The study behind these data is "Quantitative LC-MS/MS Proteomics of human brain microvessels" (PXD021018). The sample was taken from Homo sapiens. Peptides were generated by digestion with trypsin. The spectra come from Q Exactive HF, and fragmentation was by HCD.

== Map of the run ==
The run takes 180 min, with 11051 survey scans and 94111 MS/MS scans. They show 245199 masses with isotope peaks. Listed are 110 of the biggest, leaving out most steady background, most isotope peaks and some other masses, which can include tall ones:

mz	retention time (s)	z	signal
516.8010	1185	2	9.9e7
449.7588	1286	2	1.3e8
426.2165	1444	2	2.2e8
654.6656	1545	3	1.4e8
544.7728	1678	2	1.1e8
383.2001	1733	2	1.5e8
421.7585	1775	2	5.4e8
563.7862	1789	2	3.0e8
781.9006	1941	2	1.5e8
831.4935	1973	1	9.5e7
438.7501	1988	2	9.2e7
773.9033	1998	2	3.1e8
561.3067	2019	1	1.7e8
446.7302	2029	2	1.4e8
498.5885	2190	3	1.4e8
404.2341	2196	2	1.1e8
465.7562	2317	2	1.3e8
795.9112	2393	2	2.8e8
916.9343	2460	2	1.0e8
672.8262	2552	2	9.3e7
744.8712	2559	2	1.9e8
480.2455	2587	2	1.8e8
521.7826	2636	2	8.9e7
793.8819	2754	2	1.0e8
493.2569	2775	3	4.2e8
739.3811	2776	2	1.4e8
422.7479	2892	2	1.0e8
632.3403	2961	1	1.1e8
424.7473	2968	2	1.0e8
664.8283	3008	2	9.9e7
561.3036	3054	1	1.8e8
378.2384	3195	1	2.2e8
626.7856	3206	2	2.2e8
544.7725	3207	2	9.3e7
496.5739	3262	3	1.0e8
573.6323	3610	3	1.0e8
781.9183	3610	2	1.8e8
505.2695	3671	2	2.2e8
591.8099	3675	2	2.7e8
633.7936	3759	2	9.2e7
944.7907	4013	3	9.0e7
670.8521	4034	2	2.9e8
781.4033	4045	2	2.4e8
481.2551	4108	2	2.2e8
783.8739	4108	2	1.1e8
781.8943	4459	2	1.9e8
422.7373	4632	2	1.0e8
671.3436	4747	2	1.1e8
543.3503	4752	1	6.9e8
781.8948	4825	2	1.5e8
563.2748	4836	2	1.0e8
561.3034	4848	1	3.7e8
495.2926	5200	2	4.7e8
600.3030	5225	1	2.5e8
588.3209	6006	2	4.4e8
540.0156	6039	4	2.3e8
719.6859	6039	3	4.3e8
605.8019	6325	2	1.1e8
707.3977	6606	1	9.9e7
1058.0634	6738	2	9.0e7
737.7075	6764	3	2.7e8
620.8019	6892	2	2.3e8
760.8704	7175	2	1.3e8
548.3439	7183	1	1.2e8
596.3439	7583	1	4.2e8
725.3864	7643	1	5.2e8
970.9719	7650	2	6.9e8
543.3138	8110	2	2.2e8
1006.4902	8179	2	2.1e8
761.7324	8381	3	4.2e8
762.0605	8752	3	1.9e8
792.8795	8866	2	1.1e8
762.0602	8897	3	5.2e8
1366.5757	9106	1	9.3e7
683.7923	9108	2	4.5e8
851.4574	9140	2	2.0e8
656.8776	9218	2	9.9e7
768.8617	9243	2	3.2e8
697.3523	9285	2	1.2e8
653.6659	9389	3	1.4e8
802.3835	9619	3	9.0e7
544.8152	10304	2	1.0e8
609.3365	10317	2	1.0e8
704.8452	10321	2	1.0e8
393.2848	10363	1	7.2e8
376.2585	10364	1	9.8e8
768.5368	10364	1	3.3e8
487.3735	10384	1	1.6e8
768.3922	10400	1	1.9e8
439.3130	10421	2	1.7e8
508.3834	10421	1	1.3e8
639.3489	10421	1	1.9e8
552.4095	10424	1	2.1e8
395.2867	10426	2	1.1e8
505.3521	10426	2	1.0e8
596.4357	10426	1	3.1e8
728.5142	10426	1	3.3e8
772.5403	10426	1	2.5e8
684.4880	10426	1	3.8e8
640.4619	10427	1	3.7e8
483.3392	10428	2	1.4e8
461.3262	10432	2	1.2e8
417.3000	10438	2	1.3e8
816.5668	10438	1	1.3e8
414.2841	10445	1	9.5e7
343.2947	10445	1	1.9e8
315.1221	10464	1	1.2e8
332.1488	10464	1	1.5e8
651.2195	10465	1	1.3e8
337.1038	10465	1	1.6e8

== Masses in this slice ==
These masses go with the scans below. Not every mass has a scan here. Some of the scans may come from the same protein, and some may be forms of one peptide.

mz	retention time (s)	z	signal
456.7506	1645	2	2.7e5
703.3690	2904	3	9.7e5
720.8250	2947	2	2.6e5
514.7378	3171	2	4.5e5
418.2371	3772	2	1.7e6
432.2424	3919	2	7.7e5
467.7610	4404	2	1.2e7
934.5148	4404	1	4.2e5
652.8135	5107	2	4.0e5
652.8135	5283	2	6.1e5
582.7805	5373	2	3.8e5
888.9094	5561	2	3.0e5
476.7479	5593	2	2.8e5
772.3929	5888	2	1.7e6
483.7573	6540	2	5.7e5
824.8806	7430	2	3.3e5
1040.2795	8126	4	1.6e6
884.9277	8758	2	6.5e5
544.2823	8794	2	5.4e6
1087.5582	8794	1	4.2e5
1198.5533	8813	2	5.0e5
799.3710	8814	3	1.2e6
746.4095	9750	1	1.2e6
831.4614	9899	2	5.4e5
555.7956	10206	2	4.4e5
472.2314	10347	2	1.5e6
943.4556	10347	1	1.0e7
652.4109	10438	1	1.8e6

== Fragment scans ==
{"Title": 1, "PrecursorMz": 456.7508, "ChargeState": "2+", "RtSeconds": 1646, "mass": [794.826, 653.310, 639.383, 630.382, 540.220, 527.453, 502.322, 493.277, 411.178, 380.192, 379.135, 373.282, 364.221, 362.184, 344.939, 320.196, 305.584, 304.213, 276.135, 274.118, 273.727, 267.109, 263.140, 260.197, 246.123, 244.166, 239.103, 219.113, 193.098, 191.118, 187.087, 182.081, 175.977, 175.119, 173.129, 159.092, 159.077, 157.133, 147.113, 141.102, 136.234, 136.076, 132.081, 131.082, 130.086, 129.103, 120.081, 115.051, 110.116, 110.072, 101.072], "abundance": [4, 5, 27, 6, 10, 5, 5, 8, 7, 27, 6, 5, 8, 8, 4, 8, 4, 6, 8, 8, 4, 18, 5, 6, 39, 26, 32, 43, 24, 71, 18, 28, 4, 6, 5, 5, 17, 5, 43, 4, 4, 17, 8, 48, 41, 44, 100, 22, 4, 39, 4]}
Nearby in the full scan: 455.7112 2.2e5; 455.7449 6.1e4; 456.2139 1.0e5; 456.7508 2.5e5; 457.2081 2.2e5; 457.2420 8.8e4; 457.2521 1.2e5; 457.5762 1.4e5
Rank 1: SWHEILK [probable, 95%]
Marked peaks: {"110.072": "imm(H)", "129.103": "y(1)-H2O", "130.086": "y(1)-NH3", "147.113": "y(1)", "159.092": "imm(W)", "246.123": "a(2)", "260.197": "y(2)", "274.118": "b(2)", "320.196": "y(5)^2", "362.184": "int(HEI-H2O)", "373.282": "y(3)", "380.192": "int(HEI)", "411.178": "b(3)", "493.277": "int(HEIL)", "502.322": "y(4)", "540.220": "b(4)", "639.383": "y(5)", "653.310": "b(5)"}

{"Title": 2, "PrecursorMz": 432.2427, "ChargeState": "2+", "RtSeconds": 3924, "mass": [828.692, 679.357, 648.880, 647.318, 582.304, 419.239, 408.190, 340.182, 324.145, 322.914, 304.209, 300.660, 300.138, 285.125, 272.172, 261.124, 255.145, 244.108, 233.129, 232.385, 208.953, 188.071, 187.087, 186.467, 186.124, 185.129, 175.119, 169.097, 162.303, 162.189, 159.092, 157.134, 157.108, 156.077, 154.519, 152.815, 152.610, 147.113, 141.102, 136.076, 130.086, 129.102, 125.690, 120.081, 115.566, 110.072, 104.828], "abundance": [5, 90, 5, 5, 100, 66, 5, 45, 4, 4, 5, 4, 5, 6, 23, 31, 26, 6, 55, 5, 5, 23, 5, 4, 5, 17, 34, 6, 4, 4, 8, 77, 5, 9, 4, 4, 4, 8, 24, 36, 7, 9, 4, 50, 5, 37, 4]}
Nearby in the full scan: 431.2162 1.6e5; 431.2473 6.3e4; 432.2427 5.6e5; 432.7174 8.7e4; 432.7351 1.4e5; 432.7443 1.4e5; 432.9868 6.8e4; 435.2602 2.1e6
Rank 1: ALPYFPR [confident, 99%]
Marked peaks: {"120.081": "imm(F)", "136.076": "imm(Y)", "157.108": "y(1)-H2O", "157.134": "a(2)", "175.119": "y(1)", "185.129": "b(2)", "233.129": "int(PY-CO)", "255.145": "y(2)-NH3", "261.124": "int(PY)", "272.172": "y(2)", "340.182": "y(5)^2", "408.190": "int(PYF)", "419.239": "y(3)", "582.304": "y(4)", "679.357": "y(5)"}

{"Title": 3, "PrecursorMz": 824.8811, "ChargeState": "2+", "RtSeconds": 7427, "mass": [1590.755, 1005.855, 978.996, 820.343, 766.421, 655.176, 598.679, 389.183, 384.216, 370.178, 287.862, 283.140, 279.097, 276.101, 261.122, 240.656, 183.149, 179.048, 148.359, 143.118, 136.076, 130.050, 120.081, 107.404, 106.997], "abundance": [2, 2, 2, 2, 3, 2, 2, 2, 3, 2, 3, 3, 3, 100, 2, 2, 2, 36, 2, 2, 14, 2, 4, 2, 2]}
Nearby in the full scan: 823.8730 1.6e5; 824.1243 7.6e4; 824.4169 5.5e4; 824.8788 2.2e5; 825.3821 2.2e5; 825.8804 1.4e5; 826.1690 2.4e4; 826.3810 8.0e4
Rank 1: unassigned

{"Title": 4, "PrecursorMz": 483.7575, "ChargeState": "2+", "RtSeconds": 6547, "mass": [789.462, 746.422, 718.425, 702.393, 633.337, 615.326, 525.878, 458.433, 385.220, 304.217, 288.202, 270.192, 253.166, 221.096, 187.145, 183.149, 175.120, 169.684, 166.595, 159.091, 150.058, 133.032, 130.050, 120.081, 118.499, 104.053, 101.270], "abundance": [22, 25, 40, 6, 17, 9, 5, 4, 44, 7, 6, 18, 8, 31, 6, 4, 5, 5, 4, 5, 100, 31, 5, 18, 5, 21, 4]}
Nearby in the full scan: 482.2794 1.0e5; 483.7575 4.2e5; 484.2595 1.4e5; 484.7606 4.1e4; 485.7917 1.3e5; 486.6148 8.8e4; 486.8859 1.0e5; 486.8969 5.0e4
Rank 1: LRDFTLAM [confident, 99%]
Marked peaks: {"104.053": "imm(M)", "120.081": "imm(F)", "150.058": "y(1)", "221.096": "y(2)", "253.166": "b(2)-NH3", "270.192": "b(2)", "385.220": "b(3)", "615.326": "b(5)-H2O", "633.337": "b(5)", "718.425": "a(6)", "746.422": "b(6)"}

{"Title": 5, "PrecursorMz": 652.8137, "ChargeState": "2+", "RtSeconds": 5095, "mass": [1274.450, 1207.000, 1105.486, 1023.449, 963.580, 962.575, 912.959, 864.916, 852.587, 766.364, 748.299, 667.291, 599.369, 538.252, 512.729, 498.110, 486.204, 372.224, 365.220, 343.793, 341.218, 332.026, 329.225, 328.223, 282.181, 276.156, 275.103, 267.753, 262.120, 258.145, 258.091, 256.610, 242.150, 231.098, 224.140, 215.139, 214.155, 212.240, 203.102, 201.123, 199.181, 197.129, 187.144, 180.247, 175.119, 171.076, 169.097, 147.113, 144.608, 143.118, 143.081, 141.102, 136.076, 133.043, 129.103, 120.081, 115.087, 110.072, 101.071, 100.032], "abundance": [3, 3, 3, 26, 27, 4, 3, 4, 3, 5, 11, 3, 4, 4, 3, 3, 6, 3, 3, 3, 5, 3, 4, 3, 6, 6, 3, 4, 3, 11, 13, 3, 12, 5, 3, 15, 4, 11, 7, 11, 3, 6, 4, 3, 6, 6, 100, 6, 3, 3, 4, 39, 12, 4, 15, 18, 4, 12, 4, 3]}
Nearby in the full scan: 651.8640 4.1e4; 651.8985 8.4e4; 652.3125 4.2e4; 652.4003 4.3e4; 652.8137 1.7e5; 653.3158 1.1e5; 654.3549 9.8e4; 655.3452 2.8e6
Rank 1: PALPC(cam)VEFDEK [confident, 99%]
Marked peaks: {"120.081": "imm(F)", "129.103": "y(1)-H2O", "133.043": "imm(C(cam))", "141.102": "a(2)", "147.113": "y(1)", "169.097": "b(2)", "258.091": "int(PC(cam))", "258.145": "y(2)-H2O", "276.156": "y(2)", "282.181": "b(3)", "486.204": "int(PC(cam)VE)", "538.252": "y(4)", "667.291": "y(5)", "748.299": "int(PC(cam)VEFD)", "766.364": "y(6)", "1023.449": "y(8)"}

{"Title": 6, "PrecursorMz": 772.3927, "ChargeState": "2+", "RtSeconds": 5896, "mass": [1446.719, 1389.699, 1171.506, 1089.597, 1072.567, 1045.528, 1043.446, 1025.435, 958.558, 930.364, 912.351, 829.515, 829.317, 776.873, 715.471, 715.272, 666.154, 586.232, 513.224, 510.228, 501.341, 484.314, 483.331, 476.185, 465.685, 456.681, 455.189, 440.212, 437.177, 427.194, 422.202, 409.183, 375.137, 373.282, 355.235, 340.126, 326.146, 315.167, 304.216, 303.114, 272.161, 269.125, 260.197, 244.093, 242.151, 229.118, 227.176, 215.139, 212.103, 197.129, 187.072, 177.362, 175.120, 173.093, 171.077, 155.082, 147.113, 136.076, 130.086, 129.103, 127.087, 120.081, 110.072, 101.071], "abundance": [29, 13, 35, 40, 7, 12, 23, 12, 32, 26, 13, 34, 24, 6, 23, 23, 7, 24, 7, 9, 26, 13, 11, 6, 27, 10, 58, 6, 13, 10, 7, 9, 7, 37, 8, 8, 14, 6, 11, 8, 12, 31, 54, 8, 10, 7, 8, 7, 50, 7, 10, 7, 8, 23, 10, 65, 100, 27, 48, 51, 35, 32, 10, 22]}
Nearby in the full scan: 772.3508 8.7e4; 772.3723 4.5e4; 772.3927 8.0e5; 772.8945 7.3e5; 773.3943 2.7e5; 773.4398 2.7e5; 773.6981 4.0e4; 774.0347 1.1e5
Rank 1: PGGGGEMENTLQLIK [confident, 99%]
Marked peaks: {"101.071": "imm(Q)", "127.087": "a(2)", "129.103": "y(1)-H2O", "130.086": "y(1)-NH3", "147.113": "y(1)", "155.082": "b(2)", "187.072": "int(GE)", "197.129": "int(TL-H2O)", "212.103": "b(3)", "215.139": "int(TL)", "227.176": "int(LI)", "242.151": "int(LQ)", "244.093": "int(EN)", "260.197": "y(2)", "269.125": "b(4)", "326.146": "b(5)", "355.235": "int(LQL)", "373.282": "y(3)", "375.137": "int(MEN)", "427.194": "a(6)", "437.177": "b(6)-H2O", "455.189": "b(6)", "483.331": "y(4)-H2O", "484.314": "y(4)-NH3", "501.341": "y(4)", "586.232": "b(7)", "715.272": "b(8)", "715.471": "y(6)", "829.317": "b(9)", "829.515": "y(7)", "912.351": "b(10)-H2O", "930.364": "b(10)", "958.558": "y(8)", "1025.435": "b(11)-H2O", "1043.446": "b(11)", "1072.567": "y(9)-NH3", "1089.597": "y(9)", "1171.506": "b(12)", "1389.699": "y(13)", "1446.719": "y(14)"}

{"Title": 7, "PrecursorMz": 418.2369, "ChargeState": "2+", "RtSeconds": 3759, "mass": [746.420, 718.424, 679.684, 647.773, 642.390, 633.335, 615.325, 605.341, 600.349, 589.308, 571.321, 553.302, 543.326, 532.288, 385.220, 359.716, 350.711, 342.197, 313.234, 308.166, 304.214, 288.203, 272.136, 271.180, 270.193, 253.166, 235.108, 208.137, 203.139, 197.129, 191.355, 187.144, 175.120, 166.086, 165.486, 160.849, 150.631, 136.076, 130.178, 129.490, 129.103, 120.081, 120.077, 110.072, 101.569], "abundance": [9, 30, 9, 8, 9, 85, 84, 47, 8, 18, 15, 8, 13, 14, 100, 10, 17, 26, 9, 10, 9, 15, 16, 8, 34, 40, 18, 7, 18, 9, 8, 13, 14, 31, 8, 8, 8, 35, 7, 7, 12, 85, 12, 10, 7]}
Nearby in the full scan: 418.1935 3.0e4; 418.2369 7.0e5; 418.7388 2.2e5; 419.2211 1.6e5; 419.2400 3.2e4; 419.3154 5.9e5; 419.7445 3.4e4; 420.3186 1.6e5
Compared with scan 4, the neutral mass is about 131.04 Da lighter. Recurring here: scan 4's b(2), b(3), b(5) and b(6).
Rank 1: LRDFTLA [probable, 95%]
Marked peaks: {"120.081": "imm(F)", "203.139": "y(2)", "253.166": "b(2)-NH3", "270.193": "b(2)", "272.136": "int(RD)", "308.166": "b(5)-H2O^2", "385.220": "b(3)", "532.288": "b(4)", "605.341": "a(5)", "615.325": "b(5)-H2O", "633.335": "b(5)", "718.424": "a(6)", "746.420": "b(6)"}

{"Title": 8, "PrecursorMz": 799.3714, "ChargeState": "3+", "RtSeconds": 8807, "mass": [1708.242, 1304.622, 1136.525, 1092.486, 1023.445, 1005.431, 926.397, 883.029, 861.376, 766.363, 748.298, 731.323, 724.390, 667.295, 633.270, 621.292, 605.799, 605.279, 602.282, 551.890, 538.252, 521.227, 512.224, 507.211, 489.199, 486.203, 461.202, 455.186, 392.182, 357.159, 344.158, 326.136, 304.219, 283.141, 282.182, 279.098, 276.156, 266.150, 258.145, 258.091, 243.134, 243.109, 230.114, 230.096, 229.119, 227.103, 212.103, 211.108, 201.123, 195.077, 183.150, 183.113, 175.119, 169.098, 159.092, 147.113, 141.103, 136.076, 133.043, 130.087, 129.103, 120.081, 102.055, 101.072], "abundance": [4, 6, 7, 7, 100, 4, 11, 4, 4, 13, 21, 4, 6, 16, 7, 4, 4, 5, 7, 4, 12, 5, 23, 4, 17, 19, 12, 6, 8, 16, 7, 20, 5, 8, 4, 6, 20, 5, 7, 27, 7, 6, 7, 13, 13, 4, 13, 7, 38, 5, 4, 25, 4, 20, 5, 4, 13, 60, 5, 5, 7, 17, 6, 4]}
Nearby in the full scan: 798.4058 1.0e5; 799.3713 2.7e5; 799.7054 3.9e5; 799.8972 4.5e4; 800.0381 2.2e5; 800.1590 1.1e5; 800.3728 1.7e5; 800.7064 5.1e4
Against scan 5, the neutral mass is about 1091.48 Da heavier. Shared peaks include scan 5's y(1), y(2), y(4), y(5), y(6) and y(8).
Rank 1: EVDYLETQNPALPC(cam)VEFDEK [confident, 99%]
Marked peaks: {"101.072": "imm(Q)", "102.055": "a(1)", "120.081": "imm(F)", "129.103": "y(1)-H2O", "130.087": "y(1)-NH3", "133.043": "imm(C(cam))", "136.076": "imm(Y)", "141.103": "int(PA-CO)", "147.113": "y(1)", "169.098": "int(PA)", "201.123": "a(2)", "211.108": "b(2)-H2O", "212.103": "int(NP)", "229.119": "b(2)", "230.096": "int(PC(cam)-CO)", "230.114": "int(TQ)", "243.109": "int(QN)", "243.134": "int(LE)", "258.091": "int(PC(cam))", "258.145": "y(2)-H2O", "276.156": "y(2)", "279.098": "int(DY)", "282.182": "int(PAL)", "283.141": "int(NPA)", "326.136": "b(3)-H2O", "344.158": "int(TQN)", "357.159": "int(PC(cam)V)", "392.182": "int(DYL)", "455.186": "y(7)-NH3^2", "486.203": "int(PC(cam)VE)", "489.199": "b(4)-H2O", "507.211": "b(4)", "512.224": "y(8)^2", "521.227": "y(4)-NH3", "538.252": "y(4)", "602.282": "b(5)-H2O", "633.270": "int(PC(cam)VEF)", "667.295": "y(5)", "731.323": "b(6)-H2O", "748.298": "int(PC(cam)VEFD)", "766.363": "y(6)", "926.397": "y(7)", "1005.431": "y(8)-H2O", "1023.445": "y(8)", "1092.486": "b(9)", "1136.525": "y(9)", "1304.622": "y(11)"}

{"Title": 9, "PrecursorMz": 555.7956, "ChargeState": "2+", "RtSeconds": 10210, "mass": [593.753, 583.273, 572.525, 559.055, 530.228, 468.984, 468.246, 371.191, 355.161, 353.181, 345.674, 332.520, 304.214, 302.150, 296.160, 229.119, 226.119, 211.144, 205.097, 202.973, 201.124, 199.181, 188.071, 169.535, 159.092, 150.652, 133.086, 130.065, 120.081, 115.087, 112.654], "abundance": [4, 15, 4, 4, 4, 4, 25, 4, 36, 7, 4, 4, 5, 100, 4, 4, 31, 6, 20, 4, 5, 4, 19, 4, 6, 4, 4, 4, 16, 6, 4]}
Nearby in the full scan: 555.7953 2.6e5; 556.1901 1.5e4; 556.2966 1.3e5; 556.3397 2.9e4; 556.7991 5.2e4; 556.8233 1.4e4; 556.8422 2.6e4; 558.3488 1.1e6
Rank 1: LDPQELLPW [confident, 98%]
Marked peaks: {"159.092": "imm(W)", "201.124": "a(2)", "205.097": "y(1)", "211.144": "int(LP)", "226.119": "int(PQ)", "229.119": "b(2)", "302.150": "y(2)", "353.181": "int(QEL-H2O)", "355.161": "int(PQE)", "371.191": "int(QEL)", "468.246": "int(PQEL)", "583.273": "b(5)"}

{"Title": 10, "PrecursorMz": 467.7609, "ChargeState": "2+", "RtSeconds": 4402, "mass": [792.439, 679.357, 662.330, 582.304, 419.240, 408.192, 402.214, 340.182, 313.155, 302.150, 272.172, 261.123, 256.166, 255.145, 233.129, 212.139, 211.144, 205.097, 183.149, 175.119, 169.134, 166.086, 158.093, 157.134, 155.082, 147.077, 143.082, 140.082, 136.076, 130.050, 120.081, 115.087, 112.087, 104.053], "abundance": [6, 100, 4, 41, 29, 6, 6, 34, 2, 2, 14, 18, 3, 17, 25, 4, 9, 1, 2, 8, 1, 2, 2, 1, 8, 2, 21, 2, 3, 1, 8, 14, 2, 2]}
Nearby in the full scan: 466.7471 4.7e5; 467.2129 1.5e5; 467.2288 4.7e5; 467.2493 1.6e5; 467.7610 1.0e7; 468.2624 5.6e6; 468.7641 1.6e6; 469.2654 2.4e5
Against scan 2, this peptide measures about 71.04 Da heavier. The peaks in common include that scan's y(1), y(2), y(3), y(4), y(5) and y(5)^2. Shifted by that mass: scan 2's b(2) to 256.166 (b(3) here).
Rank 1: AALPYFPR [confident, 99%]
Marked peaks: {"112.087": "imm(R-NH3)", "115.087": "a(2)", "120.081": "imm(F)", "136.076": "imm(Y)", "143.082": "b(2)", "158.093": "y(1)-NH3", "175.119": "y(1)", "183.149": "int(LP-CO)", "211.144": "int(LP)", "233.129": "int(PY-CO)", "255.145": "y(2)-NH3", "256.166": "b(3)", "261.123": "int(PY)", "272.172": "y(2)", "340.182": "y(5)^2", "402.214": "y(3)-NH3", "408.192": "int(PYF)", "419.240": "y(3)", "582.304": "y(4)", "662.330": "y(5)-NH3", "679.357": "y(5)", "792.439": "y(6)"}

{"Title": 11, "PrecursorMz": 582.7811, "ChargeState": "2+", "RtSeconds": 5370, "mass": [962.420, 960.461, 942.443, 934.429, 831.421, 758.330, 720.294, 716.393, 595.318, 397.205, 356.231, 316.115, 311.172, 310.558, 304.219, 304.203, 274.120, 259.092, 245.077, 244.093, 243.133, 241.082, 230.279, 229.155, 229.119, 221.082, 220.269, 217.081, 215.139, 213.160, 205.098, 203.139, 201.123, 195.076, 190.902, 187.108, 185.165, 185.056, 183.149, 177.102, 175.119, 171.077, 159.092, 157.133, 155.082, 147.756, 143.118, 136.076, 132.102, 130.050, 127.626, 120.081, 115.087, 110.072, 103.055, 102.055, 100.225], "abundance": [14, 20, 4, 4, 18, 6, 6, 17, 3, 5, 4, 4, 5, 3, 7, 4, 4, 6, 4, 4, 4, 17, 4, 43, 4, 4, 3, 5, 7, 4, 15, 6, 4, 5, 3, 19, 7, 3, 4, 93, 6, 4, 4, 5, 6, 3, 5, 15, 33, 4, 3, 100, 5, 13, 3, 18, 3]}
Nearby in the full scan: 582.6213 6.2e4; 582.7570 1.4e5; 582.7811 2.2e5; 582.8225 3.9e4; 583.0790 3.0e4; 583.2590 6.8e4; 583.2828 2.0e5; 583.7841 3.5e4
Rank 1: GFEDDRIEAL [confident, 99%]
Marked peaks: {"102.055": "imm(E)", "120.081": "imm(F)", "132.102": "y(1)", "177.102": "a(2)", "203.139": "y(2)", "205.098": "b(2)", "215.139": "int(IE-CO)", "217.081": "int(ED-CO)", "243.133": "int(IE)", "245.077": "int(ED)", "716.393": "y(6)", "720.294": "b(6)", "831.421": "y(7)", "934.429": "a(8)", "960.461": "y(8)", "962.420": "b(8)"}

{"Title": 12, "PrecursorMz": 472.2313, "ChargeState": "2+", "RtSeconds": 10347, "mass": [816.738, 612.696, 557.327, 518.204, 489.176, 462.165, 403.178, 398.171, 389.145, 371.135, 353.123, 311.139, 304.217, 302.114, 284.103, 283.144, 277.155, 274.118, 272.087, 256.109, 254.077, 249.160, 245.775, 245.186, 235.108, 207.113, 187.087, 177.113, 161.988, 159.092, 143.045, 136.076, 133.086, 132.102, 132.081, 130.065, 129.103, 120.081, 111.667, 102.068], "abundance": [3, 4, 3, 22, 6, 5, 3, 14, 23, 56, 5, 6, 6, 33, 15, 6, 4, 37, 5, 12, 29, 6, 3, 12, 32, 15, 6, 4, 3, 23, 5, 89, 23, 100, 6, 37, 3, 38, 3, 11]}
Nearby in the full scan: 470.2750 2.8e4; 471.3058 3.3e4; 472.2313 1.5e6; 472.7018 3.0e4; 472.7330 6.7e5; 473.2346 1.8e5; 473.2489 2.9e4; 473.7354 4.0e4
Rank 1: DWSFYLL [probable, 90%]
Marked peaks: {"120.081": "imm(F)", "132.102": "y(1)", "136.076": "imm(Y)", "159.092": "imm(W)", "207.113": "int(SF-CO)", "235.108": "int(SF)", "245.186": "y(2)", "249.160": "int(YL-CO)", "274.118": "a(2)", "277.155": "int(YL)", "283.144": "int(FY-CO)", "284.103": "b(2)-H2O", "302.114": "b(2)", "311.139": "int(FY)", "371.135": "b(3)-H2O", "389.145": "b(3)", "398.171": "int(SFY)", "518.204": "b(4)-H2O"}

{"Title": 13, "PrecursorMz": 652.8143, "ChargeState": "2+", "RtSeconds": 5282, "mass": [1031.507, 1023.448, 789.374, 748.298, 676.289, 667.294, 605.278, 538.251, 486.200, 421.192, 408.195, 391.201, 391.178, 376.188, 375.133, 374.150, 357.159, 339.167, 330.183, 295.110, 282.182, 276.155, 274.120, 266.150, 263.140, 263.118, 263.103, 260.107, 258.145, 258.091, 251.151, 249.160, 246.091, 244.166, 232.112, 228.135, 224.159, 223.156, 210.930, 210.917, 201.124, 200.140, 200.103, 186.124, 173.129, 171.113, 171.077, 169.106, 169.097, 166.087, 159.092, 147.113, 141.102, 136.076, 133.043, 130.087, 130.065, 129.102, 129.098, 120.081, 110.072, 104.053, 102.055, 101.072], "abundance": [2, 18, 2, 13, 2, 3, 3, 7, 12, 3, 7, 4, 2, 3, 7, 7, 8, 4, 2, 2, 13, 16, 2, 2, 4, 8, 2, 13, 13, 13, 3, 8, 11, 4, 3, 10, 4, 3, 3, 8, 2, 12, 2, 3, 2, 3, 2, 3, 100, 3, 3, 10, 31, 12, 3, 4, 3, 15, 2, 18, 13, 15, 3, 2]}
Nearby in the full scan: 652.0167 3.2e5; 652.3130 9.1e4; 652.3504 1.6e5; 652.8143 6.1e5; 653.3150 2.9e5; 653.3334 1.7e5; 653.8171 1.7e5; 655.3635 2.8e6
Same precursor as scan 5, but 3 min later. Recurring here: scan 5's b(2), b(3), y(1), y(2), y(4), y(5) and y(8).
Rank 1: PALPC(cam)VEFDEK [confident, 99%]
Marked peaks: {"102.055": "imm(E)", "120.081": "imm(F)", "129.102": "y(1)-H2O", "130.087": "y(1)-NH3", "133.043": "imm(C(cam))", "141.102": "a(2)", "147.113": "y(1)", "169.097": "b(2)", "232.112": "int(C(cam)V-CO)", "258.091": "int(PC(cam))", "258.145": "y(2)-H2O", "260.107": "int(C(cam)V)", "263.103": "int(FD)", "276.155": "y(2)", "282.182": "b(3)", "357.159": "int(PC(cam)V)", "376.188": "int(VEF)", "486.200": "int(PC(cam)VE)", "538.251": "y(4)", "667.294": "y(5)", "748.298": "int(PC(cam)VEFD)", "1023.448": "y(8)"}

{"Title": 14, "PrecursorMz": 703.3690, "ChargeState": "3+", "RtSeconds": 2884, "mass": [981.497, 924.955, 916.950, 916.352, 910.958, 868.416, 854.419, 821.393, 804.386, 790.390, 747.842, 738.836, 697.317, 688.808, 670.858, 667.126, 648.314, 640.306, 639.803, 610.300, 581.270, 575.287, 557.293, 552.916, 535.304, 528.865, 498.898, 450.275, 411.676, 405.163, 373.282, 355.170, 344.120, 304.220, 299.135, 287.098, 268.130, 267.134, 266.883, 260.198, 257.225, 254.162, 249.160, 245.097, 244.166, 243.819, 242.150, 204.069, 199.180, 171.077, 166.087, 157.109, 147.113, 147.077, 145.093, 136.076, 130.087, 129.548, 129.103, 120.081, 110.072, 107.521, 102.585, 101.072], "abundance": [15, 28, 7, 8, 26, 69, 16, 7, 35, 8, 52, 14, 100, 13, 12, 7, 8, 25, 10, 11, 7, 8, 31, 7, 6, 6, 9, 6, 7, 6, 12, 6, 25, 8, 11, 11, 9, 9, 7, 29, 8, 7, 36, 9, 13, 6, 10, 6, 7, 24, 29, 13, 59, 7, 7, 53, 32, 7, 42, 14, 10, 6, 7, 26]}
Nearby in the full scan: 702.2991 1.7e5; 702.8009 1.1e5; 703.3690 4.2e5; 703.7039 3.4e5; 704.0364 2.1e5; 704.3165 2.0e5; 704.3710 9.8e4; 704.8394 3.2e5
Against scan 6, the neutral mass is about 564.31 Da heavier. The peaks in common include scan 6's y(1), y(2) and y(3).
Rank 1: RPPGRPGGGGEMEN(deam)TLQLIK [probable, 90%]
Marked peaks: {"101.072": "imm(Q)", "129.103": "y(1)-H2O", "130.087": "y(1)-NH3", "147.113": "y(1)", "242.150": "int(LQ)", "254.162": "b(2)", "260.198": "y(2)", "373.282": "y(3)", "575.287": "b(12)^2", "639.803": "b(13)^2", "688.808": "b(14)-NH3^2", "697.317": "b(14)^2", "738.836": "b(15)-H2O^2", "747.842": "b(15)^2", "804.386": "b(16)^2", "868.416": "b(17)^2", "924.955": "b(18)^2", "981.497": "b(19)^2"}

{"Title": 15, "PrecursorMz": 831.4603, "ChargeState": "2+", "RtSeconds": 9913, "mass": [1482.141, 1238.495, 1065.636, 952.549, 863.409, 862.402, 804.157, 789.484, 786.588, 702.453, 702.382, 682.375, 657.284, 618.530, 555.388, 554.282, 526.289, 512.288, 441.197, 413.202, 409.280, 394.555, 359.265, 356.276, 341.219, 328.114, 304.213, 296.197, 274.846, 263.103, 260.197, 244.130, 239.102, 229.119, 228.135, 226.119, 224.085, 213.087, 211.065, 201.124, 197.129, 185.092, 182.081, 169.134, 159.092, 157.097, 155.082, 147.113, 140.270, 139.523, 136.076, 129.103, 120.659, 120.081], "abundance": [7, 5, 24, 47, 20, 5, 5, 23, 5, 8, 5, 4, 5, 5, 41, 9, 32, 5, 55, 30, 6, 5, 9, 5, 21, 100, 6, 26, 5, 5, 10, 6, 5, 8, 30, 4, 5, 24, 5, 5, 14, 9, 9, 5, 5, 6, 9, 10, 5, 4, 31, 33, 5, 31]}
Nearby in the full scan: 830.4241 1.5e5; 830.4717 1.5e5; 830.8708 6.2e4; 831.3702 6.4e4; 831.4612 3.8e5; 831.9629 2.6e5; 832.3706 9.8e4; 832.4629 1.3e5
Rank 1: GVPDDLLYSFPVVIK [confident, 99%]
Marked peaks: {"120.081": "imm(F)", "129.103": "a(2)", "136.076": "imm(Y)", "147.113": "y(1)", "157.097": "b(2)", "260.197": "y(2)", "296.197": "int(PVV)", "328.114": "int(PDD)", "359.265": "y(3)", "409.280": "int(PVVI)", "441.197": "int(PDDL)", "554.282": "int(PDDLL)", "555.388": "y(5)", "702.453": "y(6)", "789.484": "y(7)", "952.549": "y(8)", "1065.636": "y(9)"}

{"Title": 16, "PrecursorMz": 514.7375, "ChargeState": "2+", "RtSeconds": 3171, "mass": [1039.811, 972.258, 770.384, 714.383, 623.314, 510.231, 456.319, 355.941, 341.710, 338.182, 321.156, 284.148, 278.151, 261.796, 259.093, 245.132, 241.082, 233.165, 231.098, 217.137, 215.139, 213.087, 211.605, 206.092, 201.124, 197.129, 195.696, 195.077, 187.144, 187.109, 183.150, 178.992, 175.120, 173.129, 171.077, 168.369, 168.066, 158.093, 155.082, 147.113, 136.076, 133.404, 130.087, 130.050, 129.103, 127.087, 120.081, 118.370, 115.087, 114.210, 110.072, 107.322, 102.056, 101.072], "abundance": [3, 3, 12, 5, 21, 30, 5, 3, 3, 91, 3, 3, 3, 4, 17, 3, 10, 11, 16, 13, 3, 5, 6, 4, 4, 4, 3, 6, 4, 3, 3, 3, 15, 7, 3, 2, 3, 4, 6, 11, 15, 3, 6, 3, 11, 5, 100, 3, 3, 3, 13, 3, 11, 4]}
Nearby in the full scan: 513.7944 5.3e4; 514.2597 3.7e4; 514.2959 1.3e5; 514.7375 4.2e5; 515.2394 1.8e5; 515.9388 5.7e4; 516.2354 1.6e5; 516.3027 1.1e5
Rank 1: EEFLGDYR [confident, 99%]
Marked peaks: {"102.056": "a(1)", "120.081": "imm(F)", "136.076": "imm(Y)", "158.093": "y(1)-NH3", "175.120": "y(1)", "231.098": "a(2)", "241.082": "b(2)-H2O", "259.093": "b(2)", "321.156": "y(2)-NH3", "338.182": "y(2)", "510.231": "y(4)", "623.314": "y(5)", "770.384": "y(6)"}

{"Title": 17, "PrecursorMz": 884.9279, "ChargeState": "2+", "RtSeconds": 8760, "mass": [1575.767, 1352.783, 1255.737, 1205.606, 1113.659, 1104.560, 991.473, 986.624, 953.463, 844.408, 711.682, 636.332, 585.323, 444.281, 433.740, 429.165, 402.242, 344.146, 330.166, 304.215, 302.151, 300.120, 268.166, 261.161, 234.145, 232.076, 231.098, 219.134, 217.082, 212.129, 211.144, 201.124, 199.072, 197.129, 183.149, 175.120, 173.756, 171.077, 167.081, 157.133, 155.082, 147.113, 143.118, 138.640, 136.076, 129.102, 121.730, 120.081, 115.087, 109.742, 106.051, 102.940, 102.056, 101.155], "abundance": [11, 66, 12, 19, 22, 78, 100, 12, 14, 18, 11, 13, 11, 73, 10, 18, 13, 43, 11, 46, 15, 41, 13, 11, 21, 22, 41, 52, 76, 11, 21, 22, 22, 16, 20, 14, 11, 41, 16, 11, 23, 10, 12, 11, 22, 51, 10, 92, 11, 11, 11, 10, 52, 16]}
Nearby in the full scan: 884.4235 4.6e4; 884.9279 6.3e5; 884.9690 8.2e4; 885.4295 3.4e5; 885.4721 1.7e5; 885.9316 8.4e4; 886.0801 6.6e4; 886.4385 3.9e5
Rank 1: KIDLDSDGFLTESELS [probable, 90%]
Marked peaks: {"102.056": "imm(E)", "106.051": "y(1)", "120.081": "imm(F)", "201.124": "y(2)-H2O", "219.134": "y(2)", "330.166": "y(3)-H2O", "344.146": "int(DLD)", "585.323": "b(5)", "844.408": "b(8)", "991.473": "b(9)", "1104.560": "b(10)", "1205.606": "b(11)"}

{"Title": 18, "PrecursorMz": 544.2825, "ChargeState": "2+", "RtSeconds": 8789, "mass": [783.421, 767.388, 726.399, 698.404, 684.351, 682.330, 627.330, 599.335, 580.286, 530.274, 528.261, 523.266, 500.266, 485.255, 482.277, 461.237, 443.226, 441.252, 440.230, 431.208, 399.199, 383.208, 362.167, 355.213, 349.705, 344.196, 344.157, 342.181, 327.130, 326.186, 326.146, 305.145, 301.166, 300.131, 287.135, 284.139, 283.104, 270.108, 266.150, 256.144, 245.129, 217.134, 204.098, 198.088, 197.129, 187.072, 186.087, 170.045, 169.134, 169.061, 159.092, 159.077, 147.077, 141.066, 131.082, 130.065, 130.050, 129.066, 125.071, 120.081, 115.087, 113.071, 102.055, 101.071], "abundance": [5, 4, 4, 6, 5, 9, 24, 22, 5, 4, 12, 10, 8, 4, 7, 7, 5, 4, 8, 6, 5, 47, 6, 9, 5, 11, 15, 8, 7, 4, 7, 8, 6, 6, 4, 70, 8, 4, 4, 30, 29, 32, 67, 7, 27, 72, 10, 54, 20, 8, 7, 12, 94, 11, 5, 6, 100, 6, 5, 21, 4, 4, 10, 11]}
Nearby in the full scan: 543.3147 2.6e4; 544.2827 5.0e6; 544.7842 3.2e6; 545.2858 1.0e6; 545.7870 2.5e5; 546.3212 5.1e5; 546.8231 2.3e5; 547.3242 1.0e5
Rank 1: VPFPWVGTGQ [confident, 99%]
Marked peaks: {"101.071": "imm(Q)", "120.081": "imm(F)", "129.066": "y(1)-H2O", "130.050": "y(1)-NH3", "131.082": "int(GT-CO)", "141.066": "int(GT-H2O)", "147.077": "y(1)", "159.077": "int(GT)", "159.092": "imm(W)", "169.134": "a(2)", "186.087": "y(2)-H2O", "187.072": "y(2)-NH3", "197.129": "b(2)", "204.098": "y(2)", "217.134": "int(PF-CO)", "245.129": "int(PF)", "256.144": "int(PW-CO)", "284.139": "int(PW)", "287.135": "y(3)-H2O", "305.145": "y(3)", "326.186": "b(3)-H2O", "342.181": "int(PFP)", "344.157": "y(4)-H2O", "344.196": "b(3)", "362.167": "y(4)", "383.208": "int(PWV)", "431.208": "int(FPW)", "440.230": "int(PWVG)", "441.252": "b(4)", "443.226": "y(5)-H2O", "461.237": "y(5)", "528.261": "int(PFPW)", "530.274": "int(FPWV)", "599.335": "a(5)", "627.330": "b(5)", "684.351": "int(PFPWVG)", "698.404": "a(6)", "726.399": "b(6)", "783.421": "b(7)"}

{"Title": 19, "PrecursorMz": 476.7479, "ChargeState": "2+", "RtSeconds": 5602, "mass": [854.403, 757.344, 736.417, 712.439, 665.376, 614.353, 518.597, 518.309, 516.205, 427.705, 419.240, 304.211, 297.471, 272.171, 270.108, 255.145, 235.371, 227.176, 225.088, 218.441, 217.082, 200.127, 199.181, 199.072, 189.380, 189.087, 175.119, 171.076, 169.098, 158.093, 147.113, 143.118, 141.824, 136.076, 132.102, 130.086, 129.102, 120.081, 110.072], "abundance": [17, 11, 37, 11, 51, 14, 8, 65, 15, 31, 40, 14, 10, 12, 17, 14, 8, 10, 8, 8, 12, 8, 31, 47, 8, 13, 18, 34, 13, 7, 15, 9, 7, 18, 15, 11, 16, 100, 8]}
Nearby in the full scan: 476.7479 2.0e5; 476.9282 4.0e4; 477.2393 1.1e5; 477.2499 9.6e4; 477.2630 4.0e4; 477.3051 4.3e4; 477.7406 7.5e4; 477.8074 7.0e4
Rank 1: DTAFVFPR [confident, 99%]
Marked peaks: {"120.081": "imm(F)", "158.093": "y(1)-NH3", "175.119": "y(1)", "189.087": "a(2)", "199.072": "b(2)-H2O", "217.082": "b(2)", "255.145": "y(2)-NH3", "270.108": "b(3)-H2O", "272.171": "y(2)", "419.240": "y(3)", "518.309": "y(4)", "665.376": "y(5)", "736.417": "y(6)"}

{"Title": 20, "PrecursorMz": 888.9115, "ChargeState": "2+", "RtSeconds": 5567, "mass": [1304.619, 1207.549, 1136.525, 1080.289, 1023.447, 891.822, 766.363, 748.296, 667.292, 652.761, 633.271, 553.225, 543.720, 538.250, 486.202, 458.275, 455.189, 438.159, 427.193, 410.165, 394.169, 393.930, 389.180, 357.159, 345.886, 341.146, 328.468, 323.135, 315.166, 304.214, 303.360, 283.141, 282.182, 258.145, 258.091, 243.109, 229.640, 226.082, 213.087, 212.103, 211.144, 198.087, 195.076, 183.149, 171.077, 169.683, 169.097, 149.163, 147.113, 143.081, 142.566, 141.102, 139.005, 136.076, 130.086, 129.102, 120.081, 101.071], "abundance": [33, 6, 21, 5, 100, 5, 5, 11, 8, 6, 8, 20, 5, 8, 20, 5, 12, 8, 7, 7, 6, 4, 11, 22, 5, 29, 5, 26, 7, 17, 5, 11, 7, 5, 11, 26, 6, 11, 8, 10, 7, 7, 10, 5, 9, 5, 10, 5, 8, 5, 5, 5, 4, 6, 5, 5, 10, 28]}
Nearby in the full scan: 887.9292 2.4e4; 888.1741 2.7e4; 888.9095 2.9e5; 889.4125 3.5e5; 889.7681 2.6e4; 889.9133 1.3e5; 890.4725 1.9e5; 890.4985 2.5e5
Relative to scan 13, this peptide measures about 472.19 Da heavier. Shared peaks include scan 13's y(1), y(4), y(5) and y(8).
Rank 1: ETQNPALPC(cam)VEFDEK [confident, 99%]
Marked peaks: {"101.071": "imm(Q)", "120.081": "imm(F)", "129.102": "y(1)-H2O", "130.086": "y(1)-NH3", "141.102": "int(PA-CO)", "147.113": "y(1)", "169.097": "int(PA)", "183.149": "int(LP-CO)", "211.144": "int(LP)", "212.103": "int(NP)", "213.087": "b(2)-H2O", "243.109": "int(QN)", "258.091": "int(PC(cam))", "258.145": "y(2)-H2O", "282.182": "int(PAL)", "283.141": "int(NPA)", "341.146": "b(3)-H2O", "357.159": "int(PC(cam)V)", "455.189": "b(4)-H2O", "486.202": "int(PC(cam)VE)", "538.250": "y(4)", "553.225": "b(5)-NH3", "633.271": "int(PC(cam)VEF)", "667.292": "y(5)", "748.296": "int(PC(cam)VEFD)", "766.363": "y(6)", "1023.447": "y(8)", "1136.525": "y(9)", "1207.549": "y(10)", "1304.619": "y(11)"}

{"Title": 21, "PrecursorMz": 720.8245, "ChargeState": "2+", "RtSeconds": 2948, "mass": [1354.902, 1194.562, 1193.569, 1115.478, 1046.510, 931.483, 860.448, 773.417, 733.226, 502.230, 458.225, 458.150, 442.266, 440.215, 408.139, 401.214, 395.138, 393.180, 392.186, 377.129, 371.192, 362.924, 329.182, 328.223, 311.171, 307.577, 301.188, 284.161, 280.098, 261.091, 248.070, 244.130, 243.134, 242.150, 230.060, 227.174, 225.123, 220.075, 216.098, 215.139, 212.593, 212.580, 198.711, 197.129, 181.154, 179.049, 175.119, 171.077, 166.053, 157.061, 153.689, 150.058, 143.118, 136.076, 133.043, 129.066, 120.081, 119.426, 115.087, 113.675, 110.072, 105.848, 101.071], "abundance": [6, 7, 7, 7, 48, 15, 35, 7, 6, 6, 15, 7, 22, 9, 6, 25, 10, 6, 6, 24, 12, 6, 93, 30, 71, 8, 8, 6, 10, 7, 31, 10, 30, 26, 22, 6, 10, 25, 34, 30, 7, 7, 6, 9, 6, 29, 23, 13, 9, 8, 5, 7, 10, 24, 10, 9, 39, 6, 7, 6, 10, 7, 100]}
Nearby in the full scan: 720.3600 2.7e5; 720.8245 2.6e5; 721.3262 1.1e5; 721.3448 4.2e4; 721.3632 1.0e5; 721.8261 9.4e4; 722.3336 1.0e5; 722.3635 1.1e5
Rank 1: C(cam)SFDASGTLTPER [confident, 99%]
Marked peaks: {"120.081": "imm(F)", "133.043": "a(1)", "175.119": "y(1)", "216.098": "int(ASG)", "220.075": "a(2)", "230.060": "b(2)-H2O", "248.070": "b(2)", "377.129": "b(3)-H2O", "395.138": "b(3)", "401.214": "y(3)", "773.417": "y(7)", "860.448": "y(8)", "931.483": "y(9)", "1046.510": "y(10)", "1193.569": "y(11)", "1194.562": "y(11)+i"}

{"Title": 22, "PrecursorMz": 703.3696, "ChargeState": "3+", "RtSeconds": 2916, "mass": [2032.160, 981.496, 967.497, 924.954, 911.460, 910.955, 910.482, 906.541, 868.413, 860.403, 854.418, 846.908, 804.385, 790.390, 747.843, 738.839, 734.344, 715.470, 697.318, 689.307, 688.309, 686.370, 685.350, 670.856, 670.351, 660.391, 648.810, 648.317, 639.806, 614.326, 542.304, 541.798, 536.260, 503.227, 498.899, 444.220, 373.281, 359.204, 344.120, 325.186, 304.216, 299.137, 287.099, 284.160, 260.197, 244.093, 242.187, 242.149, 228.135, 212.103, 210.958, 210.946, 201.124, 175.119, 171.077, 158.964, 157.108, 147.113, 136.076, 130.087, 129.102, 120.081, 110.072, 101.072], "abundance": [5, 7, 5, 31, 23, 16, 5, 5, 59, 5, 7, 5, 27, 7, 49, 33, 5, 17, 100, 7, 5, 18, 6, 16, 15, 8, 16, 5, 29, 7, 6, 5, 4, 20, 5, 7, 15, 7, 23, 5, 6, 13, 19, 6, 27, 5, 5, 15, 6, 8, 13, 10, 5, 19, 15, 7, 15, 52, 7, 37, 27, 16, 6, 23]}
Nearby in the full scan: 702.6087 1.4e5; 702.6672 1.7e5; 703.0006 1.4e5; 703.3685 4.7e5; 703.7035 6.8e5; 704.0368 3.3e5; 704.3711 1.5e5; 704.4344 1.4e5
The same precursor as scan 14. Recurring here: scan 14's b(15)^2, b(16)^2, b(17)^2, b(18)^2, b(19)^2, y(1), y(2) and y(3).
Rank 1: RPPGRPGGGGEMEN(deam)TLQLIK [probable, 90%]
Marked peaks: {"101.072": "imm(Q)", "129.102": "y(1)-H2O", "130.087": "y(1)-NH3", "147.113": "y(1)", "212.103": "int(PGG)", "242.149": "int(LQ)", "242.187": "y(2)-H2O", "244.093": "int(GGE)", "260.197": "y(2)", "373.281": "y(3)", "639.806": "b(13)^2", "688.309": "b(14)-H2O^2", "697.318": "b(14)^2", "715.470": "y(6)", "738.839": "b(15)-H2O^2", "747.843": "b(15)^2", "804.385": "b(16)^2", "868.413": "b(17)^2", "924.954": "b(18)^2", "967.497": "y(19)-H2O^2", "981.496": "b(19)^2"}

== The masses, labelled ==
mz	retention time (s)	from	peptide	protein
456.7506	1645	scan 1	SWHEILK	ARFGEF1 (or a close relative)
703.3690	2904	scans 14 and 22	RPPGRPGGGGEMEN(deam)TLQLIK	OLFML3
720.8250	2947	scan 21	C(cam)SFDASGTLTPER	OLFML3
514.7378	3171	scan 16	EEFLGDYR	RCN2
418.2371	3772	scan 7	LRDFTLA	OLFML3
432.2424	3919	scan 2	ALPYFPR	OLFML3
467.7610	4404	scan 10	AALPYFPR	OLFML3
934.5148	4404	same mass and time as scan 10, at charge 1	AALPYFPR	OLFML3
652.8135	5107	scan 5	PALPC(cam)VEFDEK	OLFML3
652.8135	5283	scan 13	PALPC(cam)VEFDEK	OLFML3
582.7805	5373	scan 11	GFEDDRIEAL	PITRM1
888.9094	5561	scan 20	ETQNPALPC(cam)VEFDEK	OLFML3
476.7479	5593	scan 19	DTAFVFPR	OLFML3
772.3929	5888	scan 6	PGGGGEMENTLQLIK	OLFML3
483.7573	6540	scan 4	LRDFTLAM	OLFML3
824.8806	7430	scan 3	unassigned	-
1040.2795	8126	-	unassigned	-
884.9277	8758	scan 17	KIDLDSDGFLTESELS	RCN2
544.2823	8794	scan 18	VPFPWVGTGQ	OLFML3
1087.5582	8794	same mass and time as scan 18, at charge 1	VPFPWVGTGQ	OLFML3
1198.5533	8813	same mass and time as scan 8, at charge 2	EVDYLETQNPALPC(cam)VEFDEK	OLFML3
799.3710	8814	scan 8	EVDYLETQNPALPC(cam)VEFDEK	OLFML3
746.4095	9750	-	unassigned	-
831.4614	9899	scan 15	GVPDDLLYSFPVVIK	MDH1
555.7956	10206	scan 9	LDPQELLPW	RCN2
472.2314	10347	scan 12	DWSFYLL	B2M
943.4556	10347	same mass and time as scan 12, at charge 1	DWSFYLL	B2M
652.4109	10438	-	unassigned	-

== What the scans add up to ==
- Scans 2, 4, 5, 6, 7, 8, 10, 13, 14, 18, 19, 20, 21 and 22: 12 peptides of Olfactomedin-like protein 3 (OLFML3, Q9NRN5). These scans cover residues 93-112, 178-193, 203-212, 224-243 and 347-367 of its 406 residues.
- Scans 9, 16 and 17: 3 peptides of Reticulocalbin-2 (RCN2, Q14257). These scans cover residues 72-87, 209-216 and 247-255 of its 317 residues.